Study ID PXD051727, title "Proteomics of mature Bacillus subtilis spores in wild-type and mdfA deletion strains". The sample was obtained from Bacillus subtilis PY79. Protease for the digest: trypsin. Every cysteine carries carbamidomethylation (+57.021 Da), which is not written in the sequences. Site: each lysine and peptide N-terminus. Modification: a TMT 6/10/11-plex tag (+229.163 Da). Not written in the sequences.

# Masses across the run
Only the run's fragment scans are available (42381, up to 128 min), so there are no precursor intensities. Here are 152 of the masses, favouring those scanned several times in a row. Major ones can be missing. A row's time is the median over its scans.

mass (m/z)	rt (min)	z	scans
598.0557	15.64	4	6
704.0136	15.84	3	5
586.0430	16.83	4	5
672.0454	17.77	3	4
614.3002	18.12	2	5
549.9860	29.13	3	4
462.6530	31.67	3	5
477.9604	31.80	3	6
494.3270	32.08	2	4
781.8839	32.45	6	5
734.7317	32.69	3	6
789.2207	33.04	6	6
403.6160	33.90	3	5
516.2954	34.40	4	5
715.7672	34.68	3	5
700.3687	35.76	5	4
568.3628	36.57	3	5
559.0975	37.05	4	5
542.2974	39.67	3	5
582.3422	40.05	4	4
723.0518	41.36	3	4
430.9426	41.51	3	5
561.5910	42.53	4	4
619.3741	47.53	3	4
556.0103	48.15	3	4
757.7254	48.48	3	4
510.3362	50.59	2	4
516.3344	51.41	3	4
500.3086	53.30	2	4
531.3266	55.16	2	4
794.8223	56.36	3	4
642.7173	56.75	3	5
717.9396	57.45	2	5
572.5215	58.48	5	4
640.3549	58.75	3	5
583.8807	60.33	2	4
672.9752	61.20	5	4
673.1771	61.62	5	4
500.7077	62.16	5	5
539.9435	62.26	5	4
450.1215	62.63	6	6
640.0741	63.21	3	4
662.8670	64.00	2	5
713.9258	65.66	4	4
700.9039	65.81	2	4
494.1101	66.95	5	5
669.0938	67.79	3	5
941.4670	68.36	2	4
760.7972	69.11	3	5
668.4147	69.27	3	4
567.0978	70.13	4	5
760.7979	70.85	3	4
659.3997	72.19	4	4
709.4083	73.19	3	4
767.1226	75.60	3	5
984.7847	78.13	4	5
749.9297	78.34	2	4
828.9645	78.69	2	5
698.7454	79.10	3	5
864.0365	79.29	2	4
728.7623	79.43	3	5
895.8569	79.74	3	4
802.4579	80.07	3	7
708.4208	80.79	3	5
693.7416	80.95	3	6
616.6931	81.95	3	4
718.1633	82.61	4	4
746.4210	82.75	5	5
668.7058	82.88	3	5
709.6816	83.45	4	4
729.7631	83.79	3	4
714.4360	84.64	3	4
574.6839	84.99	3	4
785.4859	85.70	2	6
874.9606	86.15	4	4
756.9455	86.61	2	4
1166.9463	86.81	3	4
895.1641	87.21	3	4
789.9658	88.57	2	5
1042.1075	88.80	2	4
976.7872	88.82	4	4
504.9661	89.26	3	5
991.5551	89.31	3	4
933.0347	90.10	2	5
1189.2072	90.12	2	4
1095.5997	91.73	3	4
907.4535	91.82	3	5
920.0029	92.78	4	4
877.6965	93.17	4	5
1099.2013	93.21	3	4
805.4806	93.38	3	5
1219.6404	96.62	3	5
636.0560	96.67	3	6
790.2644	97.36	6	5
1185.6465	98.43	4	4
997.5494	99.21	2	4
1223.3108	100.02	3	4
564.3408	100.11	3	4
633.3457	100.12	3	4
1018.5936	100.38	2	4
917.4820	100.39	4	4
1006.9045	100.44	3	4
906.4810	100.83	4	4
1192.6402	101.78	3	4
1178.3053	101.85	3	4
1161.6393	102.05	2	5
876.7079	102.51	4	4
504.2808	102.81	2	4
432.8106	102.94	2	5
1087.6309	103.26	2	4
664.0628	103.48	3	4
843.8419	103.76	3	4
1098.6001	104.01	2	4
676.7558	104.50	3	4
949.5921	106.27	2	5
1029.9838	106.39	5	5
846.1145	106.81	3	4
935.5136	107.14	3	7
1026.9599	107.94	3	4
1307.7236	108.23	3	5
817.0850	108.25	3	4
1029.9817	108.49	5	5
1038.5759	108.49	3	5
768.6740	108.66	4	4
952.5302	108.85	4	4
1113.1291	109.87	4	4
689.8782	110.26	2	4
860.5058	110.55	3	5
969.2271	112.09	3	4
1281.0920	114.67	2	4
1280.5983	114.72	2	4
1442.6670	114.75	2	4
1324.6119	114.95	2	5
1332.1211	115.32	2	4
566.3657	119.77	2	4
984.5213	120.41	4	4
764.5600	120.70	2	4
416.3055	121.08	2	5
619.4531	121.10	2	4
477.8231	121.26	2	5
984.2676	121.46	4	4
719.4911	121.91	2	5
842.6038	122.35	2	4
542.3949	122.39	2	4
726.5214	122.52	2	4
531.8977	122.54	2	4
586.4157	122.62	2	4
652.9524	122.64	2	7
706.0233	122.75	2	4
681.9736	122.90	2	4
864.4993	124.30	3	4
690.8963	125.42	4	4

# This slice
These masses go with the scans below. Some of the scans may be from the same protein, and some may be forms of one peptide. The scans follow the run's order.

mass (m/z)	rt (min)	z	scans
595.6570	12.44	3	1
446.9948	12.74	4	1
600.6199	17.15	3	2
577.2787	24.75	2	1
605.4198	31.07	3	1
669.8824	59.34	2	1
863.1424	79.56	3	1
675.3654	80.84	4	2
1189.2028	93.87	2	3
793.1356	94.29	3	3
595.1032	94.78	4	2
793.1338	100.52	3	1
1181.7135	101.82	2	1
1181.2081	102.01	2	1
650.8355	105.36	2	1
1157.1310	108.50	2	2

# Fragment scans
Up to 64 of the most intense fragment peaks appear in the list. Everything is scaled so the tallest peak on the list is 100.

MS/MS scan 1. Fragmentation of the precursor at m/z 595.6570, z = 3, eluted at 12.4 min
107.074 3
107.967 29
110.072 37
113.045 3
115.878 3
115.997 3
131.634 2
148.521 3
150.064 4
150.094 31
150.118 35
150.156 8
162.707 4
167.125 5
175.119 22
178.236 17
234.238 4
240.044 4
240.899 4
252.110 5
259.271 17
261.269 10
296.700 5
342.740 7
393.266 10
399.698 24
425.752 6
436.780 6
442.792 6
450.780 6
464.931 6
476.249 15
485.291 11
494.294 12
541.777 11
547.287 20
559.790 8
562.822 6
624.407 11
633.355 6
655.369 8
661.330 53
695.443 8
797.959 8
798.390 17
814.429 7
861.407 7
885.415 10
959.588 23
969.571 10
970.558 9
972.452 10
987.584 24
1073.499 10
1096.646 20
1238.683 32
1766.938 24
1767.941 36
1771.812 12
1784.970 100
Ranked matches:
- RALAATSSHNATAER, 99%
Protein: Stage V sporulation protein AD (spoVAD, P40869)
Peak annotations:
175.119,y1
476.249,y4
547.287,y5
661.330,y6
798.390,y7
399.698,y7++
885.415,y8
972.452,y9
1073.499,y10
450.780,b7++
987.584,b8
494.294,b8++
562.822,b9++
1238.683,b10
655.369,b11++
624.407,b4-NH3
695.443,b5-NH3
969.571,b8-H2O
970.558,b8-NH3
485.291,b8-H2O++
959.588,a8
1784.970,parent
252.110,HN internal
110.072,H immonium

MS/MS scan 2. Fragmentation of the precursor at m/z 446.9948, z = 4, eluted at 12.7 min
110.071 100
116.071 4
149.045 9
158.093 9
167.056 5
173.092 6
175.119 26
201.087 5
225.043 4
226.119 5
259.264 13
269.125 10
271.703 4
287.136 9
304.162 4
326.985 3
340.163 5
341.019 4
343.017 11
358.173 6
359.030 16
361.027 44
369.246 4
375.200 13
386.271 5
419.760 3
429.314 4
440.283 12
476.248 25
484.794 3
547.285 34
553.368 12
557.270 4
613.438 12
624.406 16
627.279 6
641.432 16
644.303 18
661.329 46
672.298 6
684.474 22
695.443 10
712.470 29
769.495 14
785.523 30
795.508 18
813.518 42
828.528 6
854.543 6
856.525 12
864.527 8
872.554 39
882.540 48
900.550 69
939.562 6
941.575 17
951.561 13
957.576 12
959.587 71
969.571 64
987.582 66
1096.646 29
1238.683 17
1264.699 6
The same neutral mass as scan 1, at another charge and at about the same time. Shared peaks include that scan's b8, b10, y1, y4, y5 and y6.
Ranked matches:
- RALAATSSHNATAER, 99%
Protein: Stage V sporulation protein AD (spoVAD, P40869)
Peak annotations:
175.119,y1
304.162,y2
375.200,y3
476.248,y4
547.285,y5
661.329,y6
386.271,b1
641.432,b4
712.470,b5
813.518,b6
900.550,b7
987.582,b8
1238.683,b10
158.093,y1-NH3
287.136,y2-NH3
358.173,y3-NH3
644.303,y6-NH3
440.283,b2-NH3
553.368,b3-NH3
624.406,b4-NH3
695.443,b5-NH3
795.508,b6-H2O
882.540,b7-H2O
969.571,b8-H2O
429.314,a2
613.438,a4
684.474,a5
785.523,a6
872.554,a7
959.587,a8
173.092,AT internal
201.087,AE internal
110.071,H immonium

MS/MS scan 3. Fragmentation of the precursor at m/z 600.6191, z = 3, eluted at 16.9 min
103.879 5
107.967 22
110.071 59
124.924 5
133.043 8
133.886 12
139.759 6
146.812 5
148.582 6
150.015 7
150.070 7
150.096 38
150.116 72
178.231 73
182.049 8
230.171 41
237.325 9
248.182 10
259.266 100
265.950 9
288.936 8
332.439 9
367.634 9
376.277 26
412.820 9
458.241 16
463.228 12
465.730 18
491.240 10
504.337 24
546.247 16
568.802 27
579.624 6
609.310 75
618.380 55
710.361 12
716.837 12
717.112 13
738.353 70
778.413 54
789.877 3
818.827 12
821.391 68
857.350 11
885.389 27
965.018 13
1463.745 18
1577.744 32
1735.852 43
Ranked matches:
- TYDEM(+15.99)HCNQK, 99%
Protein: Stage V sporulation protein AD (spoVAD, P40869)
Peak annotations:
376.277,y1
504.337,y2
618.380,y3
778.413,y4
458.241,y5++
609.310,b3
738.353,b4
885.389,b5
821.391,b5-CH4SO
710.361,a4
110.071,H immonium
133.043,C(cam) immonium
230.171,cleaved tag

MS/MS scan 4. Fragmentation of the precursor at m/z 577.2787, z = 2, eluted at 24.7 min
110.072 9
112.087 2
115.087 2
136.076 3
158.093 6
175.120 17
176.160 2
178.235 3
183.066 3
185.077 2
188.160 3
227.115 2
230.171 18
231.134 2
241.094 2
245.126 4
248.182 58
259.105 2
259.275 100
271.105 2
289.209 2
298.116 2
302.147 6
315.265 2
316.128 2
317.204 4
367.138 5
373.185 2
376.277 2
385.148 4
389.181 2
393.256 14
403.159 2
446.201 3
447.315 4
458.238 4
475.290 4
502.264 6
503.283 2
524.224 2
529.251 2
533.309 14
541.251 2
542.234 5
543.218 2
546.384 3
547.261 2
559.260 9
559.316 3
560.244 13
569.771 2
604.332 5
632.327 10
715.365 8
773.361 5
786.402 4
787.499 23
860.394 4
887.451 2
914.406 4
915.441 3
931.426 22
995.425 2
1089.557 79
Ranked matches:
- SWEM(+15.99)AER, 90%
Protein: Stage V sporulation protein AD (spoVAD, P40869)
Peak annotations:
175.120,y1
317.204,b1
503.283,b2
632.327,b3
158.093,y1-NH3
458.238,y4-CH4SO
773.361,y6-CH4SO
715.365,b4-CH4SO
786.402,b5-CH4SO
915.441,b6-CH4SO
289.209,a1
475.290,a2
604.332,a3
112.087,R-NH3 immonium
230.171,cleaved tag

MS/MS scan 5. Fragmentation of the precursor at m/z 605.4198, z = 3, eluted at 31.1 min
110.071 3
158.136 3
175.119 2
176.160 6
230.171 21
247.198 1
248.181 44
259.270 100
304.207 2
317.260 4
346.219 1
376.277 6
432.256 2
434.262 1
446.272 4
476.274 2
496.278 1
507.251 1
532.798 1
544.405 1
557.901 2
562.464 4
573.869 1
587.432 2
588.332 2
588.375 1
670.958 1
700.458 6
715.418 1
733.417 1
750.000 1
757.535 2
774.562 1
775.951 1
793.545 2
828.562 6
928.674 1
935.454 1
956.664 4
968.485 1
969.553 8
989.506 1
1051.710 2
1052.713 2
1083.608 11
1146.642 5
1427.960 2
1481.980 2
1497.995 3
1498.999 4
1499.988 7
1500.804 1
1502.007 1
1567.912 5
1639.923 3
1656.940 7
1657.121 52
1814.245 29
Ranked matches:
- KGIKPQVK, 60%
- something else, 40%
Protein: Carboxy-terminal processing protease CtpA (ctpA, O34666), if the peptide is right
Peak annotations:
376.277,y1
700.458,y4
587.432,b1
757.535,b3
557.901,b4++
1814.245,parent
230.171,cleaved tag

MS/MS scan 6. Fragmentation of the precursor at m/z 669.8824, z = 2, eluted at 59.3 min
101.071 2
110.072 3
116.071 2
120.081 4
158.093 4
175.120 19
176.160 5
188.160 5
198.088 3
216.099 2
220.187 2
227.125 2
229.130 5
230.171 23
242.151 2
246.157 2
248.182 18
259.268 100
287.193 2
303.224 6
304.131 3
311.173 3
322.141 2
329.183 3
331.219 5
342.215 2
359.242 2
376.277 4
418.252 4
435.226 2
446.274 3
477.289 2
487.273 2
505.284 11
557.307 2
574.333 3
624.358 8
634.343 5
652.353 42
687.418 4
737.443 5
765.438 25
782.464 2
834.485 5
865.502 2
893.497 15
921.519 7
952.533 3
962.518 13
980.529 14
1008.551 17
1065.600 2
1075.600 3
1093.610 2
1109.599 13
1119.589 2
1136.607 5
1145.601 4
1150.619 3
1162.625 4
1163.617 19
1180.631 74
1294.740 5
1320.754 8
Ranked matches:
- TSSFIQSLAR, 99%
Protein: Sporulation-specific N-acetylmuramoyl-L-alanine amidase (cwlC, Q06320)
Peak annotations:
175.120,y1
246.157,y2
359.242,y3
446.274,y4
574.333,y5
687.418,y6
834.485,y7
921.519,y8
1008.551,y9
331.219,b1
418.252,b2
505.284,b3
652.353,b4
765.438,b5
893.497,b6
980.529,b7
1093.610,b8
158.093,y1-NH3
229.130,y2-NH3
342.215,y3-NH3
557.307,y5-NH3
487.273,b3-H2O
634.343,b4-H2O
962.518,b7-H2O
1075.600,b8-H2O
303.224,a1
477.289,a3
624.358,a4
737.443,a5
865.502,a6
952.533,a7
304.131,SSF-H2O internal
311.173,IQS-H2O internal
322.141,SSF internal
329.183,IQS internal
435.226,SSFI internal
101.071,Q immonium
120.081,F immonium
230.171,cleaved tag

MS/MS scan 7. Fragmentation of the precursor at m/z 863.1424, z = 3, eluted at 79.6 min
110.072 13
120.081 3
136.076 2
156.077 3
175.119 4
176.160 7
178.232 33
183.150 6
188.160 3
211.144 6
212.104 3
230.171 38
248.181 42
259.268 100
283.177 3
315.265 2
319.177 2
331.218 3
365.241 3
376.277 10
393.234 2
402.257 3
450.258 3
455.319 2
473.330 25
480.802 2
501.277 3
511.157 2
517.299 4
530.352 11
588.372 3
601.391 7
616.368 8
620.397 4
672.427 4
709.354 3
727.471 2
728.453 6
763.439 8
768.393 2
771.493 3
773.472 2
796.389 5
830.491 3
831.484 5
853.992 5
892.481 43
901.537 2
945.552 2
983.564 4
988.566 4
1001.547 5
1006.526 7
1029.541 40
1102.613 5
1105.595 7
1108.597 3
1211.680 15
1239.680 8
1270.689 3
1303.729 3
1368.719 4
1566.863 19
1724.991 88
Ranked matches:
- TWVFEHPIFVNSAGTAAGPK, 99%
Protein: Stage V sporulation protein AD (spoVAD, P40869)
Peak annotations:
376.277,y1
473.330,y2
530.352,y3
601.391,y4
672.427,y5
773.472,y6
830.491,y7
901.537,y8
988.566,y9
1102.613,y10
331.218,b1
517.299,b2
616.368,b3
763.439,b4
892.481,b5
1029.541,b6
1239.680,b8
455.319,y2-H2O
588.372,a3
1001.547,a6
1211.680,a8
110.072,H immonium
120.081,F immonium
230.171,cleaved tag

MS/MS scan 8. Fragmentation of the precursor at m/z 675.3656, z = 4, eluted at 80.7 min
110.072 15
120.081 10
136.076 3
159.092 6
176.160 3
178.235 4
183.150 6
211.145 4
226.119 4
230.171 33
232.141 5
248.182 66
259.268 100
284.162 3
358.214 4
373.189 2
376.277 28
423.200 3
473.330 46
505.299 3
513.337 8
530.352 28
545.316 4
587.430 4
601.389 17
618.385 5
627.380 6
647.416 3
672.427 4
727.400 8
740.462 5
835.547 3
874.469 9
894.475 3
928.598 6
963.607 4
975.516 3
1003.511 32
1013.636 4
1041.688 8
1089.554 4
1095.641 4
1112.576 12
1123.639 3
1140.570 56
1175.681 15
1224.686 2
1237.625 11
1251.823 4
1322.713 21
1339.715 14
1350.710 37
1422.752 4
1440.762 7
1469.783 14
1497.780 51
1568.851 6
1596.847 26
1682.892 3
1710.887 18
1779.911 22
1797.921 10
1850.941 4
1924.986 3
Compared with scan 7, the neutral mass is about 111.03 Da heavier. Shared peaks include that scan's y1, y2, y3, y4 and y5. Shifted by that mass: scan 7's b3 to 727.400 (b4 here), b4 to 874.469 (b5 here), b5 to 1003.511 (b6 here), b6 to 1140.570 (b7 here), b8 to 1350.710 (b9 here).
Ranked matches:
- Q(-17.03)TWVFEHPIFVNSAGTAAGPK, 70%
- something else, 30%
Protein: Stage V sporulation protein AD (spoVAD, P40869), if the peptide is right
Peak annotations:
376.277,y1
473.330,y2
530.352,y3
601.389,y4
672.427,y5
727.400,b4
874.469,b5
1003.511,b6
1140.570,b7
1237.625,b8
1350.710,b9
1497.780,b10
1596.847,b11
1710.887,b12
1797.921,b13
1779.911,b13-H2O
1850.941,b14-H2O
975.516,a6
1112.576,a7
1322.713,a9
1469.783,a10
1568.851,a11
1682.892,a12
183.150,PI-CO internal
211.145,PI internal
226.119,AGP internal
358.214,PIF internal
110.072,H immonium
120.081,F immonium
159.092,W immonium
230.171,cleaved tag

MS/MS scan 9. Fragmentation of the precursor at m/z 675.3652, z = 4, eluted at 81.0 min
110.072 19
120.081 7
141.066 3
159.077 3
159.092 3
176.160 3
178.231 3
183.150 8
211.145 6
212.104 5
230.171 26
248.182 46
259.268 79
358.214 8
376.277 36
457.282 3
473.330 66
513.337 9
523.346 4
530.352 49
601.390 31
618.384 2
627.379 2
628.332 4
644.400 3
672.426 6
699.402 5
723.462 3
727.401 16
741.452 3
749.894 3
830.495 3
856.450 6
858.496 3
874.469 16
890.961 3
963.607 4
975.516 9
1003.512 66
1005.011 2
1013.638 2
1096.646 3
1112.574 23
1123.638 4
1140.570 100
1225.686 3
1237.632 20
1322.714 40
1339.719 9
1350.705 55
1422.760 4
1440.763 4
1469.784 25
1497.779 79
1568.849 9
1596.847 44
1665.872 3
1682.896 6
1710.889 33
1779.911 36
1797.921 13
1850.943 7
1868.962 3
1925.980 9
Relative to scan 7, the neutral mass is about 111.03 Da heavier. Recurring here: that scan's y1, y2, y3, y4, y5 and y7. Moved by the same mass: scan 7's b2 to 628.332 (b3 here), b3 to 727.401 (b4 here), b4 to 874.469 (b5 here), b5 to 1003.512 (b6 here), b6 to 1140.570 (b7 here).
Ranked matches:
- Q(-17.03)TWVFEHPIFVNSAGTAAGPK, 70%
- something else, 30%
Protein: Stage V sporulation protein AD (spoVAD, P40869), if the peptide is right
Peak annotations:
376.277,y1
473.330,y2
530.352,y3
601.390,y4
672.426,y5
830.495,y7
628.332,b3
727.401,b4
874.469,b5
1003.512,b6
1140.570,b7
1237.632,b8
1350.705,b9
1497.779,b10
1596.847,b11
1710.889,b12
1797.921,b13
1868.962,b14
1925.980,b15
1779.911,b13-H2O
1850.943,b14-H2O
1005.011,b16-H2O++
699.402,a4
975.516,a6
1112.574,a7
1322.714,a9
1469.784,a10
1568.849,a11
1682.896,a12
141.066,SA-H2O internal
159.077,SA internal
183.150,PI-CO internal
211.145,PI internal
358.214,PIF internal
457.282,PIFV internal
110.072,H immonium
120.081,F immonium
159.092,W immonium
230.171,cleaved tag

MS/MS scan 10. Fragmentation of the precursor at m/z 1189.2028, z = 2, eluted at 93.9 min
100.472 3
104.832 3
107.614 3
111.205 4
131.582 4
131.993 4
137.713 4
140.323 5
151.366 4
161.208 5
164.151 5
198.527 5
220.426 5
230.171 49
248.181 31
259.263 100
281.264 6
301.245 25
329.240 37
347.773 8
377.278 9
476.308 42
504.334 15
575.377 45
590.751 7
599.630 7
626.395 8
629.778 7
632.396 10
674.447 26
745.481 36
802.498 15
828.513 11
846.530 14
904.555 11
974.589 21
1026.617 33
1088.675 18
Ranked matches:
- VFVVATGALLSPTM(+15.99)IQQK, 99%
Protein: Stage V sporulation protein AD (spoVAD, P40869)
Peak annotations:
504.334,y2
632.396,y3
329.240,b1
476.308,b2
575.377,b3
674.447,b4
745.481,b5
846.530,b6
974.589,b8
1026.617,y7-CH4SO
828.513,b6-H2O
301.245,a1
230.171,cleaved tag

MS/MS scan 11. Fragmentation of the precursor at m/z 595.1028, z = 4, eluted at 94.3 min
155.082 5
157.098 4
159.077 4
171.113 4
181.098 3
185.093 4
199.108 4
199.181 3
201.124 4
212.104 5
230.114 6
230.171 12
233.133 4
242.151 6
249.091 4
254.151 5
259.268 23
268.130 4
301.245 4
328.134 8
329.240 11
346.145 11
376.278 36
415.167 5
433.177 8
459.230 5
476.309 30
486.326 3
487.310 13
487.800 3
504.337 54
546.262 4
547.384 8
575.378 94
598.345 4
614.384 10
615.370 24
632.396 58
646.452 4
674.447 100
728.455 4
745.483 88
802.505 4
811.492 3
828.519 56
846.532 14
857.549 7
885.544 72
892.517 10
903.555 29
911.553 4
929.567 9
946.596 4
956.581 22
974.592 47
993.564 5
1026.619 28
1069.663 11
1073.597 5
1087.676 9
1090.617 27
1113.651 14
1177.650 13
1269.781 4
Same neutral mass as scan 10, at another charge and at about the same time. Recurring here: that scan's b2, b3, b4, b5, b6, b8, y2 and y3.
Ranked matches:
- VFVVATGALLSPTM(+15.99)IQQK, 99%
Protein: Stage V sporulation protein AD (spoVAD, P40869)
Peak annotations:
376.278,y1
504.337,y2
632.396,y3
892.517,y5
993.564,y6
1090.617,y7
1177.650,y8
329.240,b1
476.309,b2
575.378,b3
674.447,b4
745.483,b5
846.532,b6
903.555,b7
974.592,b8
1087.676,b9
486.326,y2-H2O
487.310,y2-NH3
614.384,y3-H2O
615.370,y3-NH3
728.455,y4-NH3
929.567,y6-CH4SO
1026.619,y7-CH4SO
1073.597,y7-NH3
1113.651,y8-CH4SO
828.519,b6-H2O
885.544,b7-H2O
956.581,b8-H2O
1069.663,b9-H2O
1269.781,b11-H2O
301.245,a1
547.384,a3
646.452,a4
946.596,a8
157.098,SP-CO internal
159.077,TG internal
171.113,VA internal
181.098,PT-H2O internal
185.093,SP internal
199.108,PT internal
201.124,LS internal
212.104,ATG-H2O internal
230.114,ATG internal
242.151,IQ internal
249.091,TM(+15.99) internal
328.134,PTM(+15.99)-H2O internal
346.145,PTM(+15.99) internal
433.177,SPTM(+15.99) internal
459.230,PTM(+15.99)I internal
230.171,cleaved tag

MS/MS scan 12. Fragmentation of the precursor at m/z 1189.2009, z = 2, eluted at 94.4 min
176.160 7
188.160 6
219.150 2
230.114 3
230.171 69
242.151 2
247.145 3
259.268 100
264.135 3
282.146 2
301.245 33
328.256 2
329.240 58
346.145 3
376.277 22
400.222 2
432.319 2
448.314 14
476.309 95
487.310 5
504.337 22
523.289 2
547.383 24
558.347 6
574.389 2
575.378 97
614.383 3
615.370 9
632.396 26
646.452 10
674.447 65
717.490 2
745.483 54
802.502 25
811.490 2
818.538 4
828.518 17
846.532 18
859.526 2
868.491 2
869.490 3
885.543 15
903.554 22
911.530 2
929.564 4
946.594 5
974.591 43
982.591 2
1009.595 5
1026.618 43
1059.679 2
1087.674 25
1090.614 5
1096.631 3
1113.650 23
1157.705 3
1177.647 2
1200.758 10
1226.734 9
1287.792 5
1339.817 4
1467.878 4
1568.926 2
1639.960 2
Same precursor as scan 10 and at about the same time. Recurring here: that scan's b2, b3, b4, b5, b6, b8, y2 and y3.
Ranked matches:
- VFVVATGALLSPTM(+15.99)IQQK, 99%
Protein: Stage V sporulation protein AD (spoVAD, P40869)
Peak annotations:
376.277,y1
504.337,y2
632.396,y3
1090.614,y7
1177.647,y8
329.240,b1
476.309,b2
575.378,b3
674.447,b4
745.483,b5
846.532,b6
903.554,b7
974.591,b8
1087.674,b9
1200.758,b10
1287.792,b11
487.310,y2-NH3
614.383,y3-H2O
615.370,y3-NH3
929.564,y6-CH4SO
1026.618,y7-CH4SO
1113.650,y8-CH4SO
1226.734,y9-CH4SO
1339.817,y10-CH4SO
1568.926,y13-CH4SO
1639.960,y14-CH4SO
828.518,b6-H2O
885.543,b7-H2O
1467.878,b13-H2O
301.245,a1
448.314,a2
547.383,a3
646.452,a4
717.490,a5
818.538,a6
946.594,a8
1059.679,a9
219.150,FV-CO internal
230.114,ATG internal
242.151,IQ internal
247.145,FV internal
346.145,PTM(+15.99) internal
230.171,cleaved tag

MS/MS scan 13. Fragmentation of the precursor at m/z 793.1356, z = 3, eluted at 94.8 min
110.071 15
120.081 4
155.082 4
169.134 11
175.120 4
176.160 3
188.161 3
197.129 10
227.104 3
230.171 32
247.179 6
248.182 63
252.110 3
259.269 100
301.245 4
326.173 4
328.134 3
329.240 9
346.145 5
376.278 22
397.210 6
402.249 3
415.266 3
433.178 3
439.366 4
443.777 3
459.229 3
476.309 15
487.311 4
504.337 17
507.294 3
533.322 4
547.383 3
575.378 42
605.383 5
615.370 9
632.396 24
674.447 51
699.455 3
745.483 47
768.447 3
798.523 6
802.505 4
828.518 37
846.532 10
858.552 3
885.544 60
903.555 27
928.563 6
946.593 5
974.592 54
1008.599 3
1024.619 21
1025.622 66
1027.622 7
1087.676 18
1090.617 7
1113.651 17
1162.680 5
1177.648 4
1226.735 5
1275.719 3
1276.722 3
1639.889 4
The same neutral mass as scan 12, at another charge and at about the same time. Recurring here: scan 12's b7, b8, b9, y1, y2, y3, y7 and y8.
Ranked matches:
- VFVVATGALLSPTM(+15.99)IQQK, 99%
Protein: Stage V sporulation protein AD (spoVAD, P40869)
Peak annotations:
376.278,y1
504.337,y2
632.396,y3
1090.617,y7
1177.648,y8
329.240,b1
476.309,b2
575.378,b3
674.447,b4
745.483,b5
846.532,b6
903.555,b7
974.592,b8
1087.676,b9
487.311,y2-NH3
615.370,y3-NH3
1113.651,y8-CH4SO
1226.735,y9-CH4SO
828.518,b6-H2O
885.544,b7-H2O
301.245,a1
547.383,a3
946.593,a8
328.134,PTM(+15.99)-H2O internal
346.145,PTM(+15.99) internal
433.178,SPTM(+15.99) internal
459.229,PTM(+15.99)I internal
120.081,F immonium
230.171,cleaved tag

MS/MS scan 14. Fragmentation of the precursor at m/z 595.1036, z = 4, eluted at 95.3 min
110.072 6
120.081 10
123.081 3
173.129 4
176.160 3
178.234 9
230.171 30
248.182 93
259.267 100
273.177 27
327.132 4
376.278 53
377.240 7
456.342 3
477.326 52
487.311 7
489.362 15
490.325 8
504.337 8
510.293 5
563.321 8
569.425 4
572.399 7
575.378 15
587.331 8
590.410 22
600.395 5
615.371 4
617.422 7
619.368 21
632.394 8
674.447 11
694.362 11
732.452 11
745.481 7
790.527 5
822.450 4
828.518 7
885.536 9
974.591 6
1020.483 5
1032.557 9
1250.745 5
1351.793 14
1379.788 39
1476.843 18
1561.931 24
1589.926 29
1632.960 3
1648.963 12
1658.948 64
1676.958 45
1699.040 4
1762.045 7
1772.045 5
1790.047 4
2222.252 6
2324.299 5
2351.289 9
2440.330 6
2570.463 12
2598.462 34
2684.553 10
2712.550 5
The same neutral mass as scan 13, in a different charge state and at about the same time. Recurring here: that scan's b3, b4, b5, b8, y1, y2 and y3.
Ranked matches:
- VFVVATGALLSPTM(+15.99)IQQK, 90%
Protein: Stage V sporulation protein AD (spoVAD, P40869)
Peak annotations:
376.278,y1
504.337,y2
632.394,y3
575.378,b3
674.447,b4
745.481,b5
974.591,b8
487.311,y2-NH3
615.371,y3-NH3
828.518,b6-H2O
885.536,b7-H2O
120.081,F immonium
230.171,cleaved tag

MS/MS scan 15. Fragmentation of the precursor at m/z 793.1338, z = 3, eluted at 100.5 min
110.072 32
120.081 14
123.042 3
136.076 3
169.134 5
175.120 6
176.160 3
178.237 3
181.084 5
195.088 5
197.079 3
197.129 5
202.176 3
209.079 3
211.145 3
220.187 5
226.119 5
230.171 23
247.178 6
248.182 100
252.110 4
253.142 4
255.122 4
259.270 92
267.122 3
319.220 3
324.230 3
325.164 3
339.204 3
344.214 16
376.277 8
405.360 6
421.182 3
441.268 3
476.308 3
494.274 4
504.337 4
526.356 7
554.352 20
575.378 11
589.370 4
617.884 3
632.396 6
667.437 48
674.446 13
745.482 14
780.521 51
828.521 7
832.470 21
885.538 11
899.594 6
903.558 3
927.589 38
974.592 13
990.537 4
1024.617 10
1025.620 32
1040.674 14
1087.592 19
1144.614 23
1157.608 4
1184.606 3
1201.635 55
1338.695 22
Same neutral mass as scan 11, at another charge, but 6 min later. The peaks in common include scan 11's b3, b4, b5, b7, b8, y1, y2 and y3.
Ranked matches:
- VFVVATGALLSPTM(+15.99)IQQK, 90%
Protein: Stage V sporulation protein AD (spoVAD, P40869)
Peak annotations:
376.277,y1
504.337,y2
632.396,y3
476.308,b2
575.378,b3
674.446,b4
745.482,b5
903.558,b7
974.592,b8
828.521,b6-H2O
885.538,b7-H2O
120.081,F immonium
230.171,cleaved tag

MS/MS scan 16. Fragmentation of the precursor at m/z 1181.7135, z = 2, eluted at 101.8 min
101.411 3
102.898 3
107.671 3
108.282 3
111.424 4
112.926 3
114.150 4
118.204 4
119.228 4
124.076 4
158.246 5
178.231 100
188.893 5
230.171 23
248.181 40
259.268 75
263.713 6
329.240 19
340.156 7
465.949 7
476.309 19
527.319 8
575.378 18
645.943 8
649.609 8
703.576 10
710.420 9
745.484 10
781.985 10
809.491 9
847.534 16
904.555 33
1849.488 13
Ranked matches:
- VFVVATGALLSPTMIQQK selected as M+1, 35%
- something else, 65%
Protein: Stage V sporulation protein AD (spoVAD, P40869), if the peptide is right
Peak annotations:
329.240,b1
476.309,b2
575.378,b3
745.484,b5
230.171,cleaved tag

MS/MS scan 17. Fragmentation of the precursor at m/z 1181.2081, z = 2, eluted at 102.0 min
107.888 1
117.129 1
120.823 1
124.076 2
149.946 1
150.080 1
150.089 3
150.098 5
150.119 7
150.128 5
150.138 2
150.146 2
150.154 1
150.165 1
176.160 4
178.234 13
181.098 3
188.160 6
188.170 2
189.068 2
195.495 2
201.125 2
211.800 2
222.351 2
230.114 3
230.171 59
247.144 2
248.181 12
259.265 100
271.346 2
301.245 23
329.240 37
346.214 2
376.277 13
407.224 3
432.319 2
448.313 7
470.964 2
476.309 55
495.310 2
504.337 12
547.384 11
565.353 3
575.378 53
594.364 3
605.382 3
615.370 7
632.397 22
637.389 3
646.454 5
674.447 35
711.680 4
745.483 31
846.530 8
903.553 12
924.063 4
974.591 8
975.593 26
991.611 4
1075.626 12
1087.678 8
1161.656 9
Against scan 15, this peptide measures about 15.98 Da lighter. The peaks in common include that scan's b3, b4, b5, b7, b8, y1, y2 and y3.
Ranked matches:
- VFVVATGALLSPTMIQQK, 99%
Protein: Stage V sporulation protein AD (spoVAD, P40869)
Peak annotations:
376.277,y1
504.337,y2
632.397,y3
1161.656,y8
329.240,b1
476.309,b2
575.378,b3
674.447,b4
745.483,b5
846.530,b6
903.553,b7
974.591,b8
1087.678,b9
615.370,y3-NH3
301.245,a1
448.313,a2
547.384,a3
646.454,a4
201.125,LS internal
230.114,ATG internal
247.144,FV internal
346.214,FVV internal
230.171,cleaved tag

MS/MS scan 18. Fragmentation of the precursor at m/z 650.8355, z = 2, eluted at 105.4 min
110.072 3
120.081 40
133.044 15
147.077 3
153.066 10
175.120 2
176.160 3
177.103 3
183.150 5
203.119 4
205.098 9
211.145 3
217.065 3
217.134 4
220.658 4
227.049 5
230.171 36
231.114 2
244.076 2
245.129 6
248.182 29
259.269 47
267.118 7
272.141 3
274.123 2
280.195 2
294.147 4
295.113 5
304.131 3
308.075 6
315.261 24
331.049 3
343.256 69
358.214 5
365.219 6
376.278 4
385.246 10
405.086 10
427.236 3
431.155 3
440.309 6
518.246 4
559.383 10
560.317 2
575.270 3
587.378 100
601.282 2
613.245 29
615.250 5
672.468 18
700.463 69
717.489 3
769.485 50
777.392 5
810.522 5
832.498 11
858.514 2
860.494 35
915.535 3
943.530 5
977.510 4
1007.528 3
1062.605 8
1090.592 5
Ranked matches:
- IPFLCM(+15.99)FGA, 99%
Protein: Stage V sporulation protein AD (spoVAD, P40869)
Peak annotations:
147.077,y2
294.147,y3
343.256,b1
440.309,b2
587.378,b3
700.463,b4
860.494,b5
1007.528,b6
943.530,b6-CH4SO
315.261,a1
559.383,a3
672.468,a4
832.498,a5
177.103,FG-CO internal
205.098,FG internal
217.134,PF-CO internal
245.129,PF internal
267.118,M(+15.99)F-CO internal
274.123,LC internal
295.113,M(+15.99)F internal
308.075,CM(+15.99) internal
358.214,PFL internal
518.246,PFLC internal
120.081,F immonium
133.044,C(cam) immonium
230.171,cleaved tag

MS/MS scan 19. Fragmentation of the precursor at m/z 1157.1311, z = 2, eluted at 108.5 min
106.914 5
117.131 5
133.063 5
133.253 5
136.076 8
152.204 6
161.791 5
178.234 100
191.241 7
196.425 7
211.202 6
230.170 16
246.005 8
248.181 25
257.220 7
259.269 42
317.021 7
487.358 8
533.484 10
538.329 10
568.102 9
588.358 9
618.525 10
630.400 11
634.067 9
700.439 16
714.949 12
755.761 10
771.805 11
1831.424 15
Ranked matches: no reliable match

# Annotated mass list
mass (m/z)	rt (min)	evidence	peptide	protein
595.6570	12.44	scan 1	RALAATSSHNATAER	spoVAD
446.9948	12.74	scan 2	RALAATSSHNATAER	spoVAD
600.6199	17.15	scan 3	TYDEM(+15.99)HCNQK	spoVAD
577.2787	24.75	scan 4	SWEM(+15.99)AER	spoVAD
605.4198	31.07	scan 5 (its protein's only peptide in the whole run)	KGIKPQVK (uncertain)	ctpA, if the peptide is right (rests on one peptide)
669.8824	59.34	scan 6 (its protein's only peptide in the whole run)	TSSFIQSLAR	cwlC (rests on one peptide)
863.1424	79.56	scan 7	TWVFEHPIFVNSAGTAAGPK	spoVAD
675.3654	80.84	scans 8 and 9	Q(-17.03)TWVFEHPIFVNSAGTAAGPK (uncertain)	spoVAD, if the peptide is right
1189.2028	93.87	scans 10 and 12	VFVVATGALLSPTM(+15.99)IQQK	spoVAD
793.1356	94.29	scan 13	VFVVATGALLSPTM(+15.99)IQQK	spoVAD
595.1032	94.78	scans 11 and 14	VFVVATGALLSPTM(+15.99)IQQK	spoVAD
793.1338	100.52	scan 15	VFVVATGALLSPTM(+15.99)IQQK	spoVAD
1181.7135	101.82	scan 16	VFVVATGALLSPTMIQQK selected as M+1 (only a guess)	spoVAD, if the peptide is right
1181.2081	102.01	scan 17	VFVVATGALLSPTMIQQK	spoVAD
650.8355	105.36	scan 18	IPFLCM(+15.99)FGA	spoVAD
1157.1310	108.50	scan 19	unknown	-

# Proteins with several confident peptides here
- Scans 1, 2, 3, 4, 7, 10, 11, 12, 13, 14, 15, 17 and 18: 6 peptides of Stage V sporulation protein AD (spoVAD, P40869). These scans cover residues 8-27, 40-56, 101-109, 131-145 and 302-319 of its 338 residues. Scans 8, 9 and 16 may belong here too.